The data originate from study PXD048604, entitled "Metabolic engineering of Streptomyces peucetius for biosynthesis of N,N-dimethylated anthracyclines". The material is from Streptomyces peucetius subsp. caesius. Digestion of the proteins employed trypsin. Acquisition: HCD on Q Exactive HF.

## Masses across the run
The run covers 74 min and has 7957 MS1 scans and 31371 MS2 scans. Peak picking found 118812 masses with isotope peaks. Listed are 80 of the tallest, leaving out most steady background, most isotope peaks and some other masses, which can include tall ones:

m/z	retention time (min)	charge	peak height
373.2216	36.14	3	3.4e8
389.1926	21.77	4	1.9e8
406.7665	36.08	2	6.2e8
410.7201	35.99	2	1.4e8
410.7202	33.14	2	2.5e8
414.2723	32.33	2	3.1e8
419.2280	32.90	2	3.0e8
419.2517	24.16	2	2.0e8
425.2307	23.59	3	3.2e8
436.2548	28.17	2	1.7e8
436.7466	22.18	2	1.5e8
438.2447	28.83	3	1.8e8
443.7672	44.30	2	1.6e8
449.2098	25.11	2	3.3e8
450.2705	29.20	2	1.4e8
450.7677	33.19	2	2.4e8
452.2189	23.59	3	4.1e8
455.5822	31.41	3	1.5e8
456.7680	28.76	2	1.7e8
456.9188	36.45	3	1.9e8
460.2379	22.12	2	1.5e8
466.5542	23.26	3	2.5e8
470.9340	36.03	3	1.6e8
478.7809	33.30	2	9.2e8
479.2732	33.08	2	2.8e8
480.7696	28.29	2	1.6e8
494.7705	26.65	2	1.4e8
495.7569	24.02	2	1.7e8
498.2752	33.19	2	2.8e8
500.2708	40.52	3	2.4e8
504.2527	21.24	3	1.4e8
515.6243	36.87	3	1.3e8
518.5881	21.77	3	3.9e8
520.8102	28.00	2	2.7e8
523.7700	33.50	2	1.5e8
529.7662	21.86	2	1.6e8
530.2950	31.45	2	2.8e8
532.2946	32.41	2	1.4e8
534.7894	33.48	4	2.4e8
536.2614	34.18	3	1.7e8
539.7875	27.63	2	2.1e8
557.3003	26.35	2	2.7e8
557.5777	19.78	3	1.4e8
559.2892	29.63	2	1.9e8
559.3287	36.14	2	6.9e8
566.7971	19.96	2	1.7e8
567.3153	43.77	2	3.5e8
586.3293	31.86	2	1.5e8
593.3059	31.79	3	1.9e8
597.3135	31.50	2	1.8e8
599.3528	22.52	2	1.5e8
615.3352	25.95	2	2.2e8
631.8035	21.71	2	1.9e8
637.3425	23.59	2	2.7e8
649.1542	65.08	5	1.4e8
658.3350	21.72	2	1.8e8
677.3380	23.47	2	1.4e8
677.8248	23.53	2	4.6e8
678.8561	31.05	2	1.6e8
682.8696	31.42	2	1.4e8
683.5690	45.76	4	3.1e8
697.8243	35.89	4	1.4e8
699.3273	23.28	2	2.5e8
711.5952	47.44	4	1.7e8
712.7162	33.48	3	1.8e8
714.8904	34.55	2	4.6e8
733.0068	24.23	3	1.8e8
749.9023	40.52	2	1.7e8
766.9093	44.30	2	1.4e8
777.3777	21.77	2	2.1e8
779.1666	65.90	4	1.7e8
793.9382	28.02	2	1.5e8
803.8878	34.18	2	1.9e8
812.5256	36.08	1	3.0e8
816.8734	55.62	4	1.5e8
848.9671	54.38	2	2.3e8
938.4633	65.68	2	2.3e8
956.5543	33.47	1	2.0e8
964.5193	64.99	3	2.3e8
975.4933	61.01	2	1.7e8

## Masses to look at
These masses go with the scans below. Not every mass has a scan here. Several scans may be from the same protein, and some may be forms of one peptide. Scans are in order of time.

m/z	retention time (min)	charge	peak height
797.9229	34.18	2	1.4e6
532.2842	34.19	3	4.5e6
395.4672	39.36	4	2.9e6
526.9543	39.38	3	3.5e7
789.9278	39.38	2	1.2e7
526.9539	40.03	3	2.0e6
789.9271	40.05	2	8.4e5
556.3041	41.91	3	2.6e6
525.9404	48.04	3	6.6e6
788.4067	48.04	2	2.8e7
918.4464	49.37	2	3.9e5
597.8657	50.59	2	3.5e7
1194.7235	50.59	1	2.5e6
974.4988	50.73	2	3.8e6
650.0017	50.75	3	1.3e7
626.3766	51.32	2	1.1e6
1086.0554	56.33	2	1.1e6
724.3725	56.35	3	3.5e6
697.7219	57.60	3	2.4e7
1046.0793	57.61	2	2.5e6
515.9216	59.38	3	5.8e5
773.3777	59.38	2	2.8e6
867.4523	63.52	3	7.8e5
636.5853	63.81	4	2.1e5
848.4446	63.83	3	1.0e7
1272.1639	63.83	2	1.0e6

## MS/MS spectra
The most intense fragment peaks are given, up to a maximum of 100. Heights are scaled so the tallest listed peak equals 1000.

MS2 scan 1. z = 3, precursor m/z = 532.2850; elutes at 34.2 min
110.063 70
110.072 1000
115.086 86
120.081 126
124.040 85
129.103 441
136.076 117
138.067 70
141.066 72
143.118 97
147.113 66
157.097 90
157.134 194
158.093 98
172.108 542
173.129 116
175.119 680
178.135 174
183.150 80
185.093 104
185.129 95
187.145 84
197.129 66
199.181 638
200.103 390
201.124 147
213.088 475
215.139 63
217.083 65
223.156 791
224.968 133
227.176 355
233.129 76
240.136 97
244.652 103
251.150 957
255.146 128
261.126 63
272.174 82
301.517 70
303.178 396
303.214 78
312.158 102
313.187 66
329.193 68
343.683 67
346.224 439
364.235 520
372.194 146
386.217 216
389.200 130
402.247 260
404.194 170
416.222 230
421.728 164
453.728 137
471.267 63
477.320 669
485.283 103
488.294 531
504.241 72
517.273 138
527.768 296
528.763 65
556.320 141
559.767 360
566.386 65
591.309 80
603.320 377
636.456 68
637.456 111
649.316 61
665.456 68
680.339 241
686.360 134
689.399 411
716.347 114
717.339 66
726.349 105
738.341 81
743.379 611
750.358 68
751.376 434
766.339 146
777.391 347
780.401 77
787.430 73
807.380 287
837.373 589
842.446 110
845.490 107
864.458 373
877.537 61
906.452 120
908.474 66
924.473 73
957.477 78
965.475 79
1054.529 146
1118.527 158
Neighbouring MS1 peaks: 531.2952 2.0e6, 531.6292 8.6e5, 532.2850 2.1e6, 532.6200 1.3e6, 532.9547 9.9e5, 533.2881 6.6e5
Peaks accounted for:
m/z 175.119: y1 +R
m/z 303.214: y2 +K
m/z 488.294: y4 +GQ
m/z 244.652: y4++
m/z 603.320: y5 +D
m/z 750.358: y6 +M[Oxidation]
m/z 807.380: y7 +G
m/z 404.194: y7++
m/z 906.452: y8 +V
m/z 453.728: y8++
m/z 1118.527: y10 +PD
m/z 559.767: y10++
m/z 251.150: b2 +HL
m/z 364.235: b3 +I
m/z 477.320: b4 +I
m/z 689.399: b6 +PD
m/z 845.490: b8 +VG
m/z 158.093: y1-NH3
m/z 471.267: y4-NH3
m/z 686.360: y6-CH4SO
m/z 743.379: y7-CH4SO
m/z 372.194: y7-CH4SO++
m/z 842.446: y8-CH4SO
m/z 421.728: y8-CH4SO++
m/z 957.477: y9-CH4SO
m/z 1054.529: y10-CH4SO
m/z 527.768: y10-CH4SO++
m/z 346.224: b3-H2O
m/z 223.156: a2
m/z 312.158: int(PDV)
m/z 110.072: H immonium
Rank 1: HLIIPDVGM[Oxidation]DGQKR [99%]
From: Adenylyltransferase/sulfurtransferase MoeZ (moeZ, A0ABY6IB72)

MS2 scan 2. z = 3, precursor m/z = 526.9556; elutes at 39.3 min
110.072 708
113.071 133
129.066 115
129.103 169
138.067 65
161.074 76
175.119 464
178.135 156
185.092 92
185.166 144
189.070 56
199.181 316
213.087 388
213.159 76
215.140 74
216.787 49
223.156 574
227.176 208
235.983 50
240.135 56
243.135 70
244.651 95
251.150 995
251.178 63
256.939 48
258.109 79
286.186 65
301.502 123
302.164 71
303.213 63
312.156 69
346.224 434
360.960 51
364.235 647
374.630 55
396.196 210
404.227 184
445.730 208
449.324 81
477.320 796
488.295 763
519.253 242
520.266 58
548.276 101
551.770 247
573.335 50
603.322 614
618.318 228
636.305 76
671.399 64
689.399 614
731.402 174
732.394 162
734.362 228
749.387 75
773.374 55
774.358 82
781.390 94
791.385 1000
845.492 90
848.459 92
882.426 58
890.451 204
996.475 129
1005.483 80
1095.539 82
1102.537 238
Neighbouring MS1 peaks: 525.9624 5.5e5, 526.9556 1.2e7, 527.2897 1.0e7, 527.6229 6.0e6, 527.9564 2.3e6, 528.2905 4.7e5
Compared with scan 1, the neutral mass is about 15.99 Da lighter. The peaks in common include that scan's b4, b6, b8, y1, y2, y4, y4++ and y5. Shifted by that mass, divided by the ion's charge: that scan's y6 to 734.362, y7 to 791.385, y7++ to 396.196, y8 to 890.451, y8++ to 445.730.
Peaks accounted for:
m/z 175.119: y1 +R
m/z 303.213: y2 +K
m/z 488.295: y4 +GQ
m/z 244.651: y4++
m/z 603.322: y5 +D
m/z 302.164: y5++
m/z 734.362: y6 +M
m/z 791.385: y7 +G
m/z 396.196: y7++
m/z 890.451: y8 +V
m/z 445.730: y8++
m/z 1005.483: y9 +D
m/z 1102.537: y10 +P
m/z 551.770: y10++
m/z 251.150: b2 +HL
m/z 364.235: b3 +I
m/z 477.320: b4 +I
m/z 689.399: b6 +PD
m/z 845.492: b8 +VG
m/z 286.186: y2-NH3
m/z 773.374: y7-H2O
m/z 774.358: y7-NH3
m/z 346.224: b3-H2O
m/z 223.156: a2
m/z 449.324: a4
m/z 161.074: int(GM-CO)
m/z 185.092: int(PD-CO)
m/z 189.070: int(GM)
m/z 199.181: int(LI-CO)
m/z 213.087: int(PD)
m/z 227.176: int(LI)
m/z 312.156: int(PDV)
m/z 110.072: H immonium
Rank 1: HLIIPDVGMDGQKR [99%]
From: Adenylyltransferase/sulfurtransferase MoeZ (moeZ, A0ABY6IB72)
Probably mixed in: GAEIIVNTDEFSKR, charge 3, m/z 526.94; its peaks: b2 129.066, b3 258.109, y6 781.390, y8 996.475, y9 1095.539

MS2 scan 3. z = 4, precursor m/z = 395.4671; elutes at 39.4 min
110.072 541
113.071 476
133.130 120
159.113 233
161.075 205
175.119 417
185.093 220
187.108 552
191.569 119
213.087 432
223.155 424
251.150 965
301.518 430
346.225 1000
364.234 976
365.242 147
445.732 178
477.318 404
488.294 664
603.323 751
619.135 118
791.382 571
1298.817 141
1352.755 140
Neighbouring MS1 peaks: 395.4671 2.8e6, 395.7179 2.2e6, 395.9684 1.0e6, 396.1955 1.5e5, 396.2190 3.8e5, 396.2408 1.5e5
Same neutral mass as scan 2, in a different charge state and at about the same time. Recurring here: that scan's b2, b3, b4, y1, y4, y5, y7 and y8++.
Peaks accounted for:
m/z 175.119: y1 +R
m/z 488.294: y4 +GQK
m/z 603.323: y5 +D
m/z 791.382: y7 +GM
m/z 445.732: y8++ +V
m/z 251.150: b2 +HL
m/z 364.234: b3 +I
m/z 477.318: b4 +I
m/z 346.225: b3-H2O
m/z 223.155: a2
m/z 185.093: int(PD-CO)
m/z 213.087: int(PD)
m/z 110.072: H immonium
Rank 1: HLIIPDVGMDGQKR [99%]
From: Adenylyltransferase/sulfurtransferase MoeZ (moeZ, A0ABY6IB72)

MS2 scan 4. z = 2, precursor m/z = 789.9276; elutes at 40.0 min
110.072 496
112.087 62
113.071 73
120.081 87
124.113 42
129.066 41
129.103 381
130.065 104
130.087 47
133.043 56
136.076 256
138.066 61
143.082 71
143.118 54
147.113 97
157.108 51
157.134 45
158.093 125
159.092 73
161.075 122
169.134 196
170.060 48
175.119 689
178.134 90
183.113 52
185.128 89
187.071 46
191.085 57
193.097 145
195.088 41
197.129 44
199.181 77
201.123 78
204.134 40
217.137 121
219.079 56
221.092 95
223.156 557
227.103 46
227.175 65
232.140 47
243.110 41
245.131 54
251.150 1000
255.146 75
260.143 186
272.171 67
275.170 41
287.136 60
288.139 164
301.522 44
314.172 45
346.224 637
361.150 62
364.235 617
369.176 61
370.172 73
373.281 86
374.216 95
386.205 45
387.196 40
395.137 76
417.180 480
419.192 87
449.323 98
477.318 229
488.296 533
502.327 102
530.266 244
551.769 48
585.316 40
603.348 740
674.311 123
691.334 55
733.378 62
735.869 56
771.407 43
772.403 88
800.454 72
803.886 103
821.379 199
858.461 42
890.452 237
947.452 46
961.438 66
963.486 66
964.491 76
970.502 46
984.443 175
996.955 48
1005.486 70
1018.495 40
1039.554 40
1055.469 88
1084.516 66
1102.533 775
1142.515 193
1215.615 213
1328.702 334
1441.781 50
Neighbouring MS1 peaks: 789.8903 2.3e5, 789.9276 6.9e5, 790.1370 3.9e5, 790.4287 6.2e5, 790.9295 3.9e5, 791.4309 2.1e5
Same neutral mass as scan 3, in a different charge state. The peaks in common include that scan's b2, b3, b4, y1 and y4.
Peaks accounted for:
m/z 175.119: y1 +R
m/z 488.296: y4 +GQK
m/z 890.452: y8
m/z 1005.486: y9 +D
m/z 1102.533: y10 +P
m/z 551.769: y10++
m/z 1215.615: y11 +I
m/z 1328.702: y12 +I
m/z 1441.781: y13 +L
m/z 251.150: b2 +HL
m/z 364.235: b3 +I
m/z 477.318: b4 +I
m/z 157.108: y1-H2O
m/z 158.093: y1-NH3
m/z 585.316: y5-H2O
m/z 1084.516: y10-H2O
m/z 346.224: b3-H2O
m/z 223.156: a2
m/z 449.323: a4
m/z 199.181: int(LI-CO)
m/z 227.175: int(LI)
m/z 288.139: int(VGM)
m/z 369.176: int(PDVG)
m/z 110.072: H immonium
m/z 112.087: R-NH3 immonium
Rank 1: HLIIPDVGMDGQKR [99%]
From: Adenylyltransferase/sulfurtransferase MoeZ (moeZ, A0ABY6IB72)

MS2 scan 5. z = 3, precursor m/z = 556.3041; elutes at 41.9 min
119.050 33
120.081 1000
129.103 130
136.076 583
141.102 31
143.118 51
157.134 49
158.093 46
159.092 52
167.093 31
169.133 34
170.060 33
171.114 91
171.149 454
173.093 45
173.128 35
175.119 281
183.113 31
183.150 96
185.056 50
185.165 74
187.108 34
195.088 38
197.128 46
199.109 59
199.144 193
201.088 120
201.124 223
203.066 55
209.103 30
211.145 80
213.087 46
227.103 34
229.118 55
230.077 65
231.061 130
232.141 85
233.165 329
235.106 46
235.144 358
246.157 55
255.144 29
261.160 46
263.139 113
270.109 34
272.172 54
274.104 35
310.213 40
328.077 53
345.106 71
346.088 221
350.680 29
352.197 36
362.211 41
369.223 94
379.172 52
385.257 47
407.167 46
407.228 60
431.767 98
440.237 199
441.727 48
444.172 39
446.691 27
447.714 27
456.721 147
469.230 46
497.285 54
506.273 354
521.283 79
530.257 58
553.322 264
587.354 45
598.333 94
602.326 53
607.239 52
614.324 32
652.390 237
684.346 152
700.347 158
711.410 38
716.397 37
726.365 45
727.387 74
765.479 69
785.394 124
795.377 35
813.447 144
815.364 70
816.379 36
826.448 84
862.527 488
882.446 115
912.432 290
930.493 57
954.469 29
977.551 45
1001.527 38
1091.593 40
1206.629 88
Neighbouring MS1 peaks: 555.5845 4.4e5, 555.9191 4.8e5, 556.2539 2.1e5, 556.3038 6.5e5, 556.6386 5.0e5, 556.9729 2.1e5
Peaks accounted for:
m/z 175.119: y1 +R
m/z 232.141: y2 +G
m/z 440.237: y4 +AH
m/z 553.322: y5 +L
m/z 652.390: y6 +V
m/z 765.479: y7 +I
m/z 862.527: y8 +P
m/z 431.767: y8++
m/z 977.551: y9 +D
m/z 1091.593: y10 +N
m/z 1206.629: y11 +D
m/z 199.144: b2 +VV
m/z 362.211: b3 +Y
m/z 158.093: y1-NH3
m/z 726.365: y13-NH3++
m/z 171.149: a2
m/z 310.213: int(PIV)
m/z 345.106: int(DND)
m/z 444.172: int(VDND)
m/z 136.076: Y immonium
Rank 1: VVYVDNDPIVLAHGR [99%]
From: SAM-dependent methyltransferase (OGH68_01875, A0ABY6I050)
Probably mixed in: WAKGPDALDLTQPPR, charge 3, m/z 555.63; its peaks: y2 272.172, y3 369.223, y4 497.285, y5 598.333, y7 826.448, b9 954.469

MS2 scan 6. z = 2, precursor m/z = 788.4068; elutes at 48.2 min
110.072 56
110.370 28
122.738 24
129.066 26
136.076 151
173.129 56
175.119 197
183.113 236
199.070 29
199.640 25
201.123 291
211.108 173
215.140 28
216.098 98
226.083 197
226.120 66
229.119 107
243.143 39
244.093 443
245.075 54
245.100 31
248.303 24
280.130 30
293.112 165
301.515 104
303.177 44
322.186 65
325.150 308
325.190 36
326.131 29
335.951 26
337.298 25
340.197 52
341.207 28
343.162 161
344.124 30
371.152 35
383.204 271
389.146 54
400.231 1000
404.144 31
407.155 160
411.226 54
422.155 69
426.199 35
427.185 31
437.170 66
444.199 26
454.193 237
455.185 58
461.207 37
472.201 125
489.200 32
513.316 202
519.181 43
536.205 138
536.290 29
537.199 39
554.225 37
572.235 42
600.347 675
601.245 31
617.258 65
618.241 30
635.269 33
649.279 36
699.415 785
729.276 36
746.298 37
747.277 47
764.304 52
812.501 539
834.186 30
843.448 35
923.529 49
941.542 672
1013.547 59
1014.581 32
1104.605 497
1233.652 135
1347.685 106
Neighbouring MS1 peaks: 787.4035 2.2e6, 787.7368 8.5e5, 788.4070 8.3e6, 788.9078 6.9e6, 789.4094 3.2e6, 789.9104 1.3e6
Peaks accounted for:
m/z 175.119: y1 +R
m/z 303.177: y3 +GA
m/z 400.231: y4 +P
m/z 513.316: y5 +I
m/z 600.347: y6 +S
m/z 699.415: y7 +V
m/z 812.501: y8 +I
m/z 941.542: y9 +E
m/z 1104.605: y10 +Y
m/z 1233.652: y11 +E
m/z 1347.685: y12 +N
m/z 229.119: b2 +EV
m/z 343.162: b3 +N
m/z 472.201: b4 +E
m/z 635.269: b5 +Y
m/z 764.304: b6 +E
m/z 383.204: y4-NH3
m/z 341.207: y7-H2O++
m/z 923.529: y9-H2O
m/z 211.108: b2-H2O
m/z 325.150: b3-H2O
m/z 326.131: b3-NH3
m/z 454.193: b4-H2O
m/z 617.258: b5-H2O
m/z 618.241: b5-NH3
m/z 746.298: b6-H2O
m/z 747.277: b6-NH3
m/z 201.123: a2
m/z 129.066: int(GA)
m/z 216.098: int(NE-CO)
m/z 226.083: int(NE-H2O)
m/z 226.120: int(PGA)
m/z 244.093: int(NE)
m/z 293.112: int(EY)
m/z 389.146: int(NEY-H2O)
m/z 404.144: int(EYE-H2O)
m/z 407.155: int(NEY)
m/z 422.155: int(EYE)
m/z 136.076: Y immonium
Rank 1: EVNEYEIVSIPGAR [99%]
From: Adenylyltransferase/sulfurtransferase MoeZ (moeZ, A0ABY6IB72)

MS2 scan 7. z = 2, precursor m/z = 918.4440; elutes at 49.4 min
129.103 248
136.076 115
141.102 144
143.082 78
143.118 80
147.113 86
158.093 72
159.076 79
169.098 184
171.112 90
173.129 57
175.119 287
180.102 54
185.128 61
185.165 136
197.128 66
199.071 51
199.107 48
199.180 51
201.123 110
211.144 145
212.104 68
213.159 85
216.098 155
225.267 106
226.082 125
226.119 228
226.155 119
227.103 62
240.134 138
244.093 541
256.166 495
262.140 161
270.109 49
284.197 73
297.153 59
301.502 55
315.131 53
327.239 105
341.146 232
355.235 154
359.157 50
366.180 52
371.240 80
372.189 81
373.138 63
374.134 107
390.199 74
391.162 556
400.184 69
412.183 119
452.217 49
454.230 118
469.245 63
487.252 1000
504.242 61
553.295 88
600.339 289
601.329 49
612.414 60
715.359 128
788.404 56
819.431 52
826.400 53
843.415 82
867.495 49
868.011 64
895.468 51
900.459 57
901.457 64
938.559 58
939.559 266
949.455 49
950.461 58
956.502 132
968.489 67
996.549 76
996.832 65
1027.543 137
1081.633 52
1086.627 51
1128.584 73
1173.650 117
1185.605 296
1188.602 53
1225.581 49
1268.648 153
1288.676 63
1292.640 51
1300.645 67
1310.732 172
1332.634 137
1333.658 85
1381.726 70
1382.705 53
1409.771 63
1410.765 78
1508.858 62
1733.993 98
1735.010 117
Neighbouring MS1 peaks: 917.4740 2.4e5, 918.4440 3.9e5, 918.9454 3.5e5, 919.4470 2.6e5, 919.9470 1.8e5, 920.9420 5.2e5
Peaks accounted for:
m/z 147.113: y1 +K
m/z 262.140: y2 +D
m/z 390.199: y3 +Q
m/z 487.252: y4 +P
m/z 600.339: y5 +L
m/z 715.359: y6 +D
m/z 843.415: y7 +Q
m/z 956.502: y8 +L
m/z 1027.543: y9 +A
m/z 1128.584: y10 +T
m/z 1185.605: y11 +G
m/z 1332.634: y12 +M[Oxidation]
m/z 244.093: b2 +NE
m/z 391.162: b3 +F
m/z 504.242: b4 +L
m/z 129.103: y1-H2O
m/z 372.189: y3-H2O
m/z 469.245: y4-H2O
m/z 826.400: y7-NH3
m/z 1268.648: y12-CH4SO
m/z 1381.726: y13-CH4SO
m/z 788.404: y14-NH3++
m/z 226.082: b2-H2O
m/z 374.134: b3-NH3
m/z 216.098: a2
m/z 341.146: int(PQD)
m/z 454.230: int(QDLP)
Rank 1: NEFLM[Oxidation]GTALQDLPQDK [90%]
From: Adenylyltransferase/sulfurtransferase MoeZ (moeZ, A0ABY6IB72)

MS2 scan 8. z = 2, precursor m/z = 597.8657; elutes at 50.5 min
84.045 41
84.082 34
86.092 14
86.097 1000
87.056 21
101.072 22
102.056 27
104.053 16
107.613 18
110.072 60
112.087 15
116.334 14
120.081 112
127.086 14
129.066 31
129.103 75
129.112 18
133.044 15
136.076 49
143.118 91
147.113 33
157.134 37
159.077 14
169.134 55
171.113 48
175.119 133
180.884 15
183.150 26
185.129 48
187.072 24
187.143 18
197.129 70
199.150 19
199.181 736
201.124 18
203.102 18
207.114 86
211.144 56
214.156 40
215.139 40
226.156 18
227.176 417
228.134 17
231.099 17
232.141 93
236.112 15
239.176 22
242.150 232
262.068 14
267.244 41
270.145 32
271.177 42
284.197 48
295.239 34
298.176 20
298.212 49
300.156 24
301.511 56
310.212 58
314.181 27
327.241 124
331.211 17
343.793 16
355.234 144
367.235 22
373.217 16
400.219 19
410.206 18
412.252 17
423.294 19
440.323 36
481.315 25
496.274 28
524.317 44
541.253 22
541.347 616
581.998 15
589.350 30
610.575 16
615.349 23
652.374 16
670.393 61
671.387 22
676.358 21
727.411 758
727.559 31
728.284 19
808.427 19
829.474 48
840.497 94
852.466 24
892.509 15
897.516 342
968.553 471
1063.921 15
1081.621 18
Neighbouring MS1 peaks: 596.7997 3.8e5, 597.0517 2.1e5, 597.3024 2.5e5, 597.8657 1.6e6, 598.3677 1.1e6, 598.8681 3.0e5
Peaks accounted for:
m/z 175.119: y1 +R
m/z 232.141: y2 +G
m/z 331.211: y3 +V
m/z 541.347: y5 +PL
m/z 670.393: y6 +E
m/z 727.411: y7 +G
m/z 840.497: y8 +I
m/z 897.516: y9 +G
m/z 968.553: y10 +A
m/z 227.176: b2 +LL
m/z 298.212: b3 +A
m/z 355.234: b4 +G
m/z 314.181: y3-NH3
m/z 524.317: y5-NH3
m/z 652.374: y6-H2O
m/z 199.181: a2
m/z 327.241: a4
m/z 589.350: precursor-NH3++
m/z 101.072: int(AG-CO)
m/z 129.066: int(AG)
m/z 143.118: int(GI-CO)
m/z 157.134: int(LA-CO)
m/z 159.077: int(GE-CO)
m/z 171.113: int(GI)
m/z 183.150: int(PL-CO)
m/z 185.129: int(LA)
m/z 187.072: int(GE)
m/z 211.144: int(PL)
m/z 228.134: int(GIG)
m/z 242.150: int(LAG)
m/z 300.156: int(IGE)
m/z 310.212: int(PLV)
m/z 367.235: int(PLVG)
m/z 84.045: E-H2O immonium
m/z 86.097: L/I immonium
m/z 102.056: E immonium
m/z 112.087: R-NH3 immonium
m/z 129.112: R immonium
Rank 1: LLAGIGEPLVGR [99%]
From: Adenylyltransferase/sulfurtransferase MoeZ (moeZ, A0ABY6IB72)

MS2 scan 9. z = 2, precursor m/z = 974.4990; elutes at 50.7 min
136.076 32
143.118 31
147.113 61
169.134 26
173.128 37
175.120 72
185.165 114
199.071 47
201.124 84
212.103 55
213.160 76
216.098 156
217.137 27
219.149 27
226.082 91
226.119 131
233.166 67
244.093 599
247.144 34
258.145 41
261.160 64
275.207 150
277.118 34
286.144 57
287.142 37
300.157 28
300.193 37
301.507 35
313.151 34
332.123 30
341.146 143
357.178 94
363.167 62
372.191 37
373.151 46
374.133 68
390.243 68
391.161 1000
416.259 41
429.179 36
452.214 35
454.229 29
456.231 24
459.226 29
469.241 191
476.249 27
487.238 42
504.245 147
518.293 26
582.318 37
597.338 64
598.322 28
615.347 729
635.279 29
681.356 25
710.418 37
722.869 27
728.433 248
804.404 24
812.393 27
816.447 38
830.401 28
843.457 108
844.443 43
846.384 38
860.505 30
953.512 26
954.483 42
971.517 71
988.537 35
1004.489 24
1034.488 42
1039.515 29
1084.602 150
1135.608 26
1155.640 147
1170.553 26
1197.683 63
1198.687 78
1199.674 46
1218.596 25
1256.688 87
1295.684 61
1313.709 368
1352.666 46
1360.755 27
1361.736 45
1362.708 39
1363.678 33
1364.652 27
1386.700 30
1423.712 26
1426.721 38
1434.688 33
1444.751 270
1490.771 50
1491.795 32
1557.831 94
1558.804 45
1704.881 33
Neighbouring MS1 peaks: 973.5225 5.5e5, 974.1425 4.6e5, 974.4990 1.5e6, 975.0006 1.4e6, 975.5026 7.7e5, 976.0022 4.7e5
Against scan 7, the neutral mass is about 112.11 Da heavier. Recurring here: that scan's b2, b3, b4 and y1. Moved by the same mass: scan 7's y12 to 1444.751 (y13 here).
Peaks accounted for:
m/z 147.113: y1 +K
m/z 275.207: y2 +K
m/z 518.293: y4 +QD
m/z 615.347: y5 +P
m/z 728.433: y6 +L
m/z 843.457: y7 +D
m/z 971.517: y8 +Q
m/z 1084.602: y9 +L
m/z 1155.640: y10 +A
m/z 1256.688: y11 +T
m/z 1313.709: y12 +G
m/z 1444.751: y13 +M
m/z 1557.831: y14 +L
m/z 244.093: b2 +NE
m/z 391.161: b3 +F
m/z 504.245: b4 +L
m/z 597.338: y5-H2O
m/z 598.322: y5-NH3
m/z 710.418: y6-H2O
m/z 953.512: y8-H2O
m/z 954.483: y8-NH3
m/z 1295.684: y12-H2O
m/z 844.443: y15-NH3++
m/z 226.082: b2-H2O
m/z 373.151: b3-H2O
m/z 374.133: b3-NH3
m/z 846.384: b8-H2O
m/z 216.098: a2
m/z 363.167: a3
m/z 476.249: a4
m/z 226.119: int(PQ)
m/z 233.166: int(FL-CO)
m/z 261.160: int(FL)
m/z 277.118: int(EF)
m/z 341.146: int(PQD)
m/z 357.178: int(LQD)
m/z 372.191: int(QDK)
m/z 454.229: int(QDLP)
m/z 469.241: int(PQDK)
Rank 1: NEFLMGTALQDLPQDKK [99%]
From: Adenylyltransferase/sulfurtransferase MoeZ (moeZ, A0ABY6IB72)

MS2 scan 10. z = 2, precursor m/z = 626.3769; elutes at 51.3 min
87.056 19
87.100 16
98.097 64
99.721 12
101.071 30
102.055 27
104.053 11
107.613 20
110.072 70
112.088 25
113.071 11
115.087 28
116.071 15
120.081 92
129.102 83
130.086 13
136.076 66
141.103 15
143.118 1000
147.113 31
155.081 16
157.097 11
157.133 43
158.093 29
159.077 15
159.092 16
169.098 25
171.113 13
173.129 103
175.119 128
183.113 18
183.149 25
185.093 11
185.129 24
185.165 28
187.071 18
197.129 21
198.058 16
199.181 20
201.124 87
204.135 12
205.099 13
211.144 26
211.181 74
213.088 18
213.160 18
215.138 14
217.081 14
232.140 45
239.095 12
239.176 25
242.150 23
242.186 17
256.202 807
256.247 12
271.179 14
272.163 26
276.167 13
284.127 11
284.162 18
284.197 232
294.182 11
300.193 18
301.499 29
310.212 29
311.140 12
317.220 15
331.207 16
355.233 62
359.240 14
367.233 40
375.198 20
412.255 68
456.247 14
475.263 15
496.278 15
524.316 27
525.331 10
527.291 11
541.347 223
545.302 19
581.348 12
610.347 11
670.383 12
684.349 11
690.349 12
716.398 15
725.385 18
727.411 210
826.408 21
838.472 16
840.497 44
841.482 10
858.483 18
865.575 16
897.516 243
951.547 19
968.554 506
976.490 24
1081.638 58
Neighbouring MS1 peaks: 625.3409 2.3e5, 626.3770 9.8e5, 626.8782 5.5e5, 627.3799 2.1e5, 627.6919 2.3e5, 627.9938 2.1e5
Compared with scan 8, the neutral mass is about 57.02 Da heavier. The peaks in common include that scan's y2, y3, y5, y6, y7, y8, y9 and y10. Shifted by that mass: that scan's b2 to 284.197, b3 to 355.233, b4 to 412.255.
Peaks accounted for:
m/z 175.119: y1 +R
m/z 232.140: y2 +G
m/z 331.207: y3 +V
m/z 541.347: y5 +PL
m/z 670.383: y6 +E
m/z 727.411: y7 +G
m/z 840.497: y8 +I
m/z 897.516: y9 +G
m/z 968.554: y10 +A
m/z 1081.638: y11 +L
m/z 171.113: b1 +[Carbamidomethyl]-L
m/z 284.197: b2 +L
m/z 355.233: b3 +A
m/z 412.255: b4 +G
m/z 158.093: y1-NH3
m/z 524.316: y5-NH3
m/z 143.118: a1
m/z 256.202: a2
m/z 129.102: int(VG-CO)
m/z 157.097: int(VG)
m/z 157.133: int(LA-CO)
m/z 159.077: int(GE-CO)
m/z 183.149: int(PL-CO)
m/z 185.129: int(LA)
m/z 185.165: int(LV-CO)
m/z 187.071: int(GE)
m/z 211.144: int(PL)
m/z 213.160: int(LV)
m/z 242.150: int(LAG)
m/z 284.127: int(GEP)
m/z 310.212: int(PLV)
m/z 367.233: int(PLVG)
m/z 102.055: E immonium
m/z 112.088: R-NH3 immonium
Rank 1: [Carbamidomethyl]-LLAGIGEPLVGR [85%]
From: Adenylyltransferase/sulfurtransferase MoeZ (moeZ, A0ABY6IB72)

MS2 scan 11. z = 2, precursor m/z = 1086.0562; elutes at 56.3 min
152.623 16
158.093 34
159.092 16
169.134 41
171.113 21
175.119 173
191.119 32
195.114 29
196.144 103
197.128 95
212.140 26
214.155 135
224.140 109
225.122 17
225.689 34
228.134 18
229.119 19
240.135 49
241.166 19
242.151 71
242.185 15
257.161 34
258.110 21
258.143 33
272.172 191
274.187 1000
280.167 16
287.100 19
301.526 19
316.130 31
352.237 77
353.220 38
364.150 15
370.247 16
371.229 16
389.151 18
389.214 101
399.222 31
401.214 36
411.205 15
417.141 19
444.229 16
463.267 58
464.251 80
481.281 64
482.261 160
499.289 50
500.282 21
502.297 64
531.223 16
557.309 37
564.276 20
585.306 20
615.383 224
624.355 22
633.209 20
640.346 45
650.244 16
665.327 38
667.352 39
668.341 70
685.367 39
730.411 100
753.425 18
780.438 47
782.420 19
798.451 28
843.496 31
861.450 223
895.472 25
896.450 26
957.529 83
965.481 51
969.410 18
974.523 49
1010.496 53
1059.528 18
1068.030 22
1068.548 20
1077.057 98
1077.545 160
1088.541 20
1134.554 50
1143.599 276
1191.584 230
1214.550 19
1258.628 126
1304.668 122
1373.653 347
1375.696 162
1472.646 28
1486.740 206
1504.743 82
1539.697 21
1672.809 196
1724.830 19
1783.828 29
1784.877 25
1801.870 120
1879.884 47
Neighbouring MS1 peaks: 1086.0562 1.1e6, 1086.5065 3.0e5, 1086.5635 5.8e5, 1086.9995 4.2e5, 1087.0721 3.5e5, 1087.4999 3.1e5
Peaks accounted for:
m/z 175.119: y1 +R
m/z 274.187: y2 +V
m/z 389.214: y3 +D
m/z 502.297: y4 +I
m/z 615.383: y5 +I
m/z 730.411: y6 +D
m/z 843.496: y7 +I
m/z 957.529: y8 +N
m/z 1143.599: y10 +GE
m/z 1258.628: y11 +D
m/z 1373.653: y12 +D
m/z 1486.740: y13 +I
m/z 1672.809: y14 +W
m/z 1801.870: y15 +E
m/z 965.481: y16++ +K
m/z 242.151: b2 +QL
m/z 370.247: b3 +K
m/z 499.289: b4 +E
m/z 685.367: b5 +W
m/z 798.451: b6 +I
m/z 158.093: y1-NH3
m/z 257.161: y2-NH3
m/z 224.140: b2-H2O
m/z 225.122: b2-NH3
m/z 352.237: b3-H2O
m/z 353.220: b3-NH3
m/z 481.281: b4-H2O
m/z 482.261: b4-NH3
m/z 667.352: b5-H2O
m/z 668.341: b5-NH3
m/z 780.438: b6-H2O
m/z 895.472: b7-H2O
m/z 896.450: b7-NH3
m/z 1010.496: b8-H2O
m/z 1539.697: b13-NH3
m/z 214.155: a2
m/z 1077.057: precursor-H2O++
m/z 1077.545: precursor-NH3++
m/z 228.134: int(NI)
m/z 229.119: int(ID)
m/z 240.135: int(KE-H2O)
m/z 242.185: int(LK)
m/z 258.143: int(KE)
m/z 316.130: int(EW)
m/z 371.229: int(LKE)
m/z 557.309: int(LKEW)
m/z 159.092: W immonium
Rank 1: QLKEWIDDGENIDIIDVR [99%]
From: Adenylyltransferase/sulfurtransferase MoeZ (moeZ, A0ABY6IB72)

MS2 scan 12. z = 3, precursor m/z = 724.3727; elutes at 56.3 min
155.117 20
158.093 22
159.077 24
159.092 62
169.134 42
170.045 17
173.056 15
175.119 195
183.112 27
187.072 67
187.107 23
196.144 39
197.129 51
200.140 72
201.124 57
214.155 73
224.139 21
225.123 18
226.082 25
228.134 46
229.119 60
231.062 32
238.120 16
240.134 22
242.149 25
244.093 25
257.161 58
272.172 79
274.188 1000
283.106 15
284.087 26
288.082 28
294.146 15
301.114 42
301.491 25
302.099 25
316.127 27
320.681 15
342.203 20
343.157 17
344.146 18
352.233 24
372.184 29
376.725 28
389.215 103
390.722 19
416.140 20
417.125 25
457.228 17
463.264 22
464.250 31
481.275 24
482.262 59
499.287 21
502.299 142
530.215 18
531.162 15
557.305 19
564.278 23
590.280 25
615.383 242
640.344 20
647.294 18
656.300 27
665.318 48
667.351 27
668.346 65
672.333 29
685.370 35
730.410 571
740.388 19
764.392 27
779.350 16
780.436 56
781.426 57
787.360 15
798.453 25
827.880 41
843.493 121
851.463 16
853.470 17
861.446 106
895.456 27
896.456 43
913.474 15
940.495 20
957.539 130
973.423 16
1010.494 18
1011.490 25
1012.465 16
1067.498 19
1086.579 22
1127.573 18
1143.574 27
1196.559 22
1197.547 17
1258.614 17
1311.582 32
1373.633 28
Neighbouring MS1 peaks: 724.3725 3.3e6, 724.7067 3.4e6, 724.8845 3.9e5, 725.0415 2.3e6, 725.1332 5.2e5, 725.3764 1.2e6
Same neutral mass as scan 11, in a different charge state and at about the same time. The peaks in common include that scan's y1, y2, y3, y4, y5, y6, y7 and y8.
Peaks accounted for:
m/z 175.119: y1 +R
m/z 274.188: y2 +V
m/z 389.215: y3 +D
m/z 502.299: y4 +I
m/z 615.383: y5 +I
m/z 730.410: y6 +D
m/z 843.493: y7 +I
m/z 957.539: y8 +N
m/z 1086.579: y9 +E
m/z 242.149: b2 +QL
m/z 499.287: b4 +KE
m/z 685.370: b5 +W
m/z 798.453: b6 +I
m/z 913.474: b7 +D
m/z 158.093: y1-NH3
m/z 257.161: y2-NH3
m/z 372.184: y3-NH3
m/z 224.139: b2-H2O
m/z 225.123: b2-NH3
m/z 352.233: b3-H2O
m/z 481.275: b4-H2O
m/z 482.262: b4-NH3
m/z 667.351: b5-H2O
m/z 668.346: b5-NH3
m/z 780.436: b6-H2O
m/z 781.426: b6-NH3
m/z 390.722: b6-H2O++
m/z 896.456: b7-NH3
m/z 1010.494: b8-H2O
m/z 1196.559: b10-H2O
m/z 1197.547: b10-NH3
m/z 1311.582: b11-NH3
m/z 656.300: b11-NH3++
m/z 214.155: a2
m/z 159.077: int(GE-CO)
m/z 173.056: int(DG)
m/z 187.072: int(GE)
m/z 200.140: int(NI-CO)
m/z 201.124: int(ID-CO)
m/z 226.082: int(EN-H2O)
m/z 228.134: int(NI)
m/z 229.119: int(ID)
m/z 231.062: int(DD)
m/z 244.093: int(EN)
m/z 283.106: int(GEN-H2O)
m/z 284.087: int(DGE-H2O)
m/z 288.082: int(DDG)
m/z 301.114: int(GEN)
m/z 302.099: int(DGE)
m/z 316.127: int(EW)
m/z 342.203: int(IDI)
m/z 344.146: int(IDD)
m/z 416.140: int(DGEN)
m/z 417.125: int(DDGE)
m/z 457.228: int(DIID)
m/z 557.305: int(LKEW)
m/z 159.092: W immonium
Rank 1: QLKEWIDDGENIDIIDVR [99%]
From: Adenylyltransferase/sulfurtransferase MoeZ (moeZ, A0ABY6IB72)

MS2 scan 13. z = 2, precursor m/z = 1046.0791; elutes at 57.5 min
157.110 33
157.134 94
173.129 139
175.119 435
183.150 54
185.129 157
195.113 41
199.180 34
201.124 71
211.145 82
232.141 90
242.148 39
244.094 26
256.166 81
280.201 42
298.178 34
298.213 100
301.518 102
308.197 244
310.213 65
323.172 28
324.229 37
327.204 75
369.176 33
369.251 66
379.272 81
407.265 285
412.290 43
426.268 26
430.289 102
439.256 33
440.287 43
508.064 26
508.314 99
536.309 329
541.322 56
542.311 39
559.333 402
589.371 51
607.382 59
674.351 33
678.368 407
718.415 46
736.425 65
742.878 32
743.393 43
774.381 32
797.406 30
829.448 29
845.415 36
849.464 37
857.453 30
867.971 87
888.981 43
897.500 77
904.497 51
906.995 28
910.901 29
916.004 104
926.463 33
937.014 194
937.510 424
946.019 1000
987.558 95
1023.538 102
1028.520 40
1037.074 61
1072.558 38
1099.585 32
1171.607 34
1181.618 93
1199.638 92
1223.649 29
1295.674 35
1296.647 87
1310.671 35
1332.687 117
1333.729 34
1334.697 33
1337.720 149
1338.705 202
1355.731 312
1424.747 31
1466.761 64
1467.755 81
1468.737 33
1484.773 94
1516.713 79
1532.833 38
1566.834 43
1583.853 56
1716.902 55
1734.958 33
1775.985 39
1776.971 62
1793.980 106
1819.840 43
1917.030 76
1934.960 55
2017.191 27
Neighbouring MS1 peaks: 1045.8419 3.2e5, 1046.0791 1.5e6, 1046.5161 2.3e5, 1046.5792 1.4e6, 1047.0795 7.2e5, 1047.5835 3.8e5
Peaks accounted for:
m/z 175.119: y1 +R
m/z 430.289: y3 +VR
m/z 559.333: y4 +E
m/z 987.558: y8
m/z 1355.731: y12
m/z 678.368: y12++
m/z 1484.773: y13 +E
m/z 1583.853: y14 +V
m/z 1793.980: y16 +PL
m/z 897.500: y16++
m/z 946.019: y17++ +P
m/z 201.124: b2 +SL
m/z 298.178: b3 +P
m/z 508.314: b5 +PL
m/z 607.382: b6 +V
m/z 736.425: b7 +E
m/z 1532.833: b15
m/z 1917.030: b18 +EVR
m/z 157.110: y1-H2O
m/z 541.322: y4-H2O
m/z 857.453: y7-NH3
m/z 1099.585: y9-NH3
m/z 1337.720: y12-H2O
m/z 1338.705: y12-NH3
m/z 1466.761: y13-H2O
m/z 1467.755: y13-NH3
m/z 888.981: y16-NH3++
m/z 937.014: y17-H2O++
m/z 937.510: y17-NH3++
m/z 589.371: b6-H2O
m/z 718.415: b7-H2O
m/z 173.129: a2
m/z 1037.074: precursor-H2O++
m/z 183.150: int(LP-CO)
m/z 195.113: int(PP)
m/z 211.145: int(LP)
m/z 308.197: int(LPP)
m/z 310.213: int(PLV)
m/z 369.176: int(EPAA)
m/z 407.265: int(PPLV)
m/z 439.256: int(PLVE)
m/z 536.309: int(PPLVE)
Rank 1: SLPPLVEPAAELTVDEVRR [99%]
From: Adenylyltransferase/sulfurtransferase MoeZ (moeZ, A0ABY6IB72)

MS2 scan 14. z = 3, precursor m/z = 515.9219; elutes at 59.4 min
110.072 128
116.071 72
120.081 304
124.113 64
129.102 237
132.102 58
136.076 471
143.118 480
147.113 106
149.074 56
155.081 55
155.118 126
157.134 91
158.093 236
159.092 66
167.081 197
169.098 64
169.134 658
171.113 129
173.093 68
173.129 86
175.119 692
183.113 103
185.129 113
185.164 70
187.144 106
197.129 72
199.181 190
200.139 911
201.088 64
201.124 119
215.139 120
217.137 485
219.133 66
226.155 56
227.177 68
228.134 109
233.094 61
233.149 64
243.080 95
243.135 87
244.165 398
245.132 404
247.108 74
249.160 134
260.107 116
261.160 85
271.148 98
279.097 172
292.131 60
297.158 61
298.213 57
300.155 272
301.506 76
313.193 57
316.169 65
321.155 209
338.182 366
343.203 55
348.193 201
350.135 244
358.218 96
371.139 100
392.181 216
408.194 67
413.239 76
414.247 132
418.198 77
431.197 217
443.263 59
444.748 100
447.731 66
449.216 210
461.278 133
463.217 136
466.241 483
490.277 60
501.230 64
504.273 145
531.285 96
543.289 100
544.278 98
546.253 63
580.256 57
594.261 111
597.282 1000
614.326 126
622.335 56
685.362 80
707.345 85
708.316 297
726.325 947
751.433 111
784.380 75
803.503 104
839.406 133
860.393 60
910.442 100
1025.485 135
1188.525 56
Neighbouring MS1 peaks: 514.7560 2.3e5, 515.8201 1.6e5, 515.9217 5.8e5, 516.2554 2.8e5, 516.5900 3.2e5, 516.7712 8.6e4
Peaks accounted for:
m/z 175.119: y1 +R
m/z 338.182: y2 +Y
m/z 466.241: y3 +Q
m/z 597.282: y4 +M
m/z 726.325: y5 +E
m/z 839.406: y6 +L
m/z 910.442: y7 +A
m/z 1025.485: y8 +D
m/z 1188.525: y9 +Y
m/z 245.132: b2 +LM
m/z 358.218: b3 +I
m/z 707.345: b6 +YDA
m/z 158.093: y1-NH3
m/z 321.155: y2-NH3
m/z 449.216: y3-NH3
m/z 580.256: y4-NH3
m/z 708.316: y5-H2O
m/z 217.137: a2
m/z 300.155: int(DAL)
m/z 350.135: int(YDA)
m/z 392.181: int(IYD)
m/z 408.194: int(MIY)
m/z 463.217: int(IYDA)
m/z 136.076: Y immonium
Rank 1: LMIYDALEMQYR [99%]
From: Adenylyltransferase/sulfurtransferase MoeZ (moeZ, A0ABY6IB72)

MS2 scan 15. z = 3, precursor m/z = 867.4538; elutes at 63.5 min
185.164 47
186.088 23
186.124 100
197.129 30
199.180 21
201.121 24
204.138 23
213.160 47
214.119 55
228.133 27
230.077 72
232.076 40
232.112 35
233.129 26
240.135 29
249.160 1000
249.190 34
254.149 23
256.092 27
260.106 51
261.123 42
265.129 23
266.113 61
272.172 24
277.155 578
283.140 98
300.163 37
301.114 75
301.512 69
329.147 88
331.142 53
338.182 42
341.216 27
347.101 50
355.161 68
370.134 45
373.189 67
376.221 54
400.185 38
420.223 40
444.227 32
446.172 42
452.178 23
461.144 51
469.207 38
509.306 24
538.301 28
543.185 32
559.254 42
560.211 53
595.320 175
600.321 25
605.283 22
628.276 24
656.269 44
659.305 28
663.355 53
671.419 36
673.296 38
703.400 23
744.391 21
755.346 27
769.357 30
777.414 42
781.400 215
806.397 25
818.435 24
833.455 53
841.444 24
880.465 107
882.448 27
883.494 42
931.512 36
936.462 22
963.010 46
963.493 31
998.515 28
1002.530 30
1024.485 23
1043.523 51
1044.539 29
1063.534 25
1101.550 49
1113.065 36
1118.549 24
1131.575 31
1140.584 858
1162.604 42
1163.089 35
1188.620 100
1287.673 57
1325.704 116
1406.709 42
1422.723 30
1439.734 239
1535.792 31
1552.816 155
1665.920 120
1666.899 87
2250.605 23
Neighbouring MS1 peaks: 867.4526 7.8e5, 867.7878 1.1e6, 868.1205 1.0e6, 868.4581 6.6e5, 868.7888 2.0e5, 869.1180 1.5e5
Peaks accounted for:
m/z 338.182: y2 +YR
m/z 538.301: y4 +SI
m/z 595.320: y5 +G
m/z 781.400: y6 +W
m/z 880.465: y7 +V
m/z 1043.523: y8 +Y
m/z 1140.584: y9 +P
m/z 1325.704: y10 +K[Carbamidomethyl]
m/z 663.355: y10++
m/z 1439.734: y11 +N
m/z 1552.816: y12 +L
m/z 1665.920: y13 +L
m/z 833.455: y13++
m/z 963.010: y15++ +C[Carbamidomethyl]V
m/z 998.515: y16++ +A
m/z 1113.065: y18++ +ND
m/z 1162.604: y19++ +V
m/z 277.155: b2 +YL
m/z 376.221: b3 +V
m/z 605.283: b5 +ND
m/z 1422.723: y11-NH3
m/z 1535.792: y12-NH3
m/z 659.305: b6-NH3
m/z 249.160: a2
m/z 185.164: int(LV-CO)
m/z 186.124: int(VN-CO)
m/z 213.160: int(LV)
m/z 214.119: int(VN)
m/z 228.133: int(LN)
m/z 230.077: int(ND)
m/z 232.076: int(AC[Carbamidomethyl])
m/z 232.112: int(C[Carbamidomethyl]V-CO)
m/z 233.129: int(PY-CO)
m/z 260.106: int(C[Carbamidomethyl]V)
m/z 261.123: int(PY)
m/z 301.114: int(NDA)
m/z 329.147: int(VND)
m/z 331.142: int(AC[Carbamidomethyl]V)
m/z 341.216: int(LLN)
m/z 347.101: int(DAC[Carbamidomethyl])
m/z 373.189: int(C[Carbamidomethyl]VL)
m/z 400.185: int(VNDA)
m/z 444.227: int(AC[Carbamidomethyl]VL)
m/z 446.172: int(DAC[Carbamidomethyl]V)
m/z 461.144: int(NDAC[Carbamidomethyl])
Rank 1: YLVNDAC[Carbamidomethyl]VLLNK[Carbamidomethyl]PYVWGSIYR [90%]
From: Adenylyltransferase/sulfurtransferase MoeZ (moeZ, A0ABY6IB72)

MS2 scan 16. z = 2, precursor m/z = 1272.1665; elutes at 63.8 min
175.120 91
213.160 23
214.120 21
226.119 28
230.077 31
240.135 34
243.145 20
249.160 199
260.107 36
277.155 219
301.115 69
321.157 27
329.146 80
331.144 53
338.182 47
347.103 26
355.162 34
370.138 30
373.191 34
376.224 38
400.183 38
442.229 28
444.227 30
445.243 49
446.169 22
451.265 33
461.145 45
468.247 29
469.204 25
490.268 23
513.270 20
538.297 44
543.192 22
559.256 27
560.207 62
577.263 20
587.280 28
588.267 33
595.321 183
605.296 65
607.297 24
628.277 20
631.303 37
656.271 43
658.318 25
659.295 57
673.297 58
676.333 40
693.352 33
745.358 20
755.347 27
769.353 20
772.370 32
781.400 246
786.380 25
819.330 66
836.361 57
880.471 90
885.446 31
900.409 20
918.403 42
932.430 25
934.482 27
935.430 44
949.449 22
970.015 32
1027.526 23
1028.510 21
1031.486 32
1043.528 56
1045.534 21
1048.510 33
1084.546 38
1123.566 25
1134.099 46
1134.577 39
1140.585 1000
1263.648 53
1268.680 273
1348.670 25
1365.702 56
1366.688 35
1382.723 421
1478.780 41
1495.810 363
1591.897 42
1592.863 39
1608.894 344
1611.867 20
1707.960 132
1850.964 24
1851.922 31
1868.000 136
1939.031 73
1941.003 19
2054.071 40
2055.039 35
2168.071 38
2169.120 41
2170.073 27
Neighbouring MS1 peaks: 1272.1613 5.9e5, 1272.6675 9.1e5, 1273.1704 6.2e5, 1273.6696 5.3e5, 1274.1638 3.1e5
Compared with scan 15, this peptide measures about 57.02 Da lighter. The peaks in common include scan 15's b5, y2, y4, y5, y6, y7, y8 and y9. Shifted by that mass, divided by the ion's charge: scan 15's y10 to 1268.680, y11 to 1382.723, y12 to 1495.810, y13 to 1608.894, y16++ to 970.015.
Peaks accounted for:
m/z 175.120: y1 +R
m/z 338.182: y2 +Y
m/z 451.265: y3 +I
m/z 538.297: y4 +S
m/z 595.321: y5 +G
m/z 781.400: y6 +W
m/z 880.471: y7 +V
m/z 1043.528: y8 +Y
m/z 1140.585: y9 +P
m/z 1268.680: y10 +K
m/z 1382.723: y11 +N
m/z 1495.810: y12 +L
m/z 1608.894: y13 +L
m/z 1707.960: y14 +V
m/z 1868.000: y15 +C[Carbamidomethyl]
m/z 1939.031: y16 +A
m/z 970.015: y16++
m/z 2054.071: y17 +D
m/z 1027.526: y17++
m/z 2168.071: y18 +N
m/z 1084.546: y18++
m/z 1134.099: y19++ +V
m/z 277.155: b2 +YL
m/z 376.224: b3 +V
m/z 490.268: b4 +N
m/z 605.296: b5 +D
m/z 676.333: b6 +A
m/z 836.361: b7 +C[Carbamidomethyl]
m/z 935.430: b8 +V
m/z 1048.510: b9 +L
m/z 321.157: y2-NH3
m/z 1123.566: y9-NH3
m/z 1365.702: y11-NH3
m/z 1478.780: y12-NH3
m/z 1850.964: y15-NH3
m/z 587.280: b5-H2O
m/z 588.267: b5-NH3
m/z 658.318: b6-H2O
m/z 659.295: b6-NH3
m/z 819.330: b7-NH3
m/z 918.403: b8-NH3
m/z 1031.486: b9-NH3
m/z 249.160: a2
m/z 1263.648: precursor-NH3++
m/z 213.160: int(LV)
m/z 214.120: int(VN)
m/z 230.077: int(ND)
m/z 243.145: int(NK)
m/z 260.107: int(C[Carbamidomethyl]V)
m/z 301.115: int(NDA)
m/z 329.146: int(VND)
m/z 331.144: int(AC[Carbamidomethyl]V)
m/z 347.103: int(DAC[Carbamidomethyl])
m/z 373.191: int(C[Carbamidomethyl]VL)
m/z 400.183: int(VNDA)
m/z 442.229: int(LVND)
m/z 444.227: int(AC[Carbamidomethyl]VL)
m/z 446.169: int(DAC[Carbamidomethyl]V)
m/z 461.145: int(NDAC[Carbamidomethyl])
Rank 1: YLVNDAC[Carbamidomethyl]VLLNKPYVWGSIYR [99%]
From: Adenylyltransferase/sulfurtransferase MoeZ (moeZ, A0ABY6IB72)

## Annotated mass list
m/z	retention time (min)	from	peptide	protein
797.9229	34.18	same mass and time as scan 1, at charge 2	HLIIPDVGM[Oxidation]DGQKR	moeZ
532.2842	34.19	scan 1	HLIIPDVGM[Oxidation]DGQKR	moeZ
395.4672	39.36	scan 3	HLIIPDVGMDGQKR	moeZ
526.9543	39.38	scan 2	HLIIPDVGMDGQKR	moeZ
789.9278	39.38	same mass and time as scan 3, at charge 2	HLIIPDVGMDGQKR	moeZ
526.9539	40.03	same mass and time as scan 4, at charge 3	HLIIPDVGMDGQKR	moeZ
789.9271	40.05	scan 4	HLIIPDVGMDGQKR	moeZ
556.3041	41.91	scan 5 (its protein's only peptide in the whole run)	VVYVDNDPIVLAHGR	SAM-dependent methyltransferase (A0ABY6I050) (rests on one peptide)
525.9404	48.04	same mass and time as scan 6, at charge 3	EVNEYEIVSIPGAR	moeZ
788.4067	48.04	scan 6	EVNEYEIVSIPGAR	moeZ
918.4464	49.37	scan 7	NEFLM[Oxidation]GTALQDLPQDK	moeZ
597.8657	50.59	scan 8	LLAGIGEPLVGR	moeZ
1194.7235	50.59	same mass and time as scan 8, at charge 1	LLAGIGEPLVGR	moeZ
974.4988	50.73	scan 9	NEFLMGTALQDLPQDKK	moeZ
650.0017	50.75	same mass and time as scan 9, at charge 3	NEFLMGTALQDLPQDKK	moeZ
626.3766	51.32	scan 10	[Carbamidomethyl]-LLAGIGEPLVGR	moeZ
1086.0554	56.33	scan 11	QLKEWIDDGENIDIIDVR	moeZ
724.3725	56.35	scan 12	QLKEWIDDGENIDIIDVR	moeZ
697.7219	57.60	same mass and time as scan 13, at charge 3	SLPPLVEPAAELTVDEVRR	moeZ
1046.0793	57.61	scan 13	SLPPLVEPAAELTVDEVRR	moeZ
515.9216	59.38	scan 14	LMIYDALEMQYR	moeZ
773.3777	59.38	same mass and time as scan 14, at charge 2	LMIYDALEMQYR	moeZ
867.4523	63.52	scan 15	YLVNDAC[Carbamidomethyl]VLLNK[Carbamidomethyl]PYVWGSIYR	moeZ
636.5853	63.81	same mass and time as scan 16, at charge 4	YLVNDAC[Carbamidomethyl]VLLNKPYVWGSIYR	moeZ
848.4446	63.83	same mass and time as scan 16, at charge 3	YLVNDAC[Carbamidomethyl]VLLNKPYVWGSIYR	moeZ
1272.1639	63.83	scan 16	YLVNDAC[Carbamidomethyl]VLLNKPYVWGSIYR	moeZ

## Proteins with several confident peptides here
- Scans 1, 2, 3, 4, 6, 7, 8, 9, 10, 11, 12, 13, 14, 15 and 16: 9 peptides of Adenylyltransferase/sulfurtransferase MoeZ (moeZ, A0ABY6IB72). These scans cover residues 2-20, 24-37, 145-165, 221-244, 293-324 and 329-345 of its 392 residues.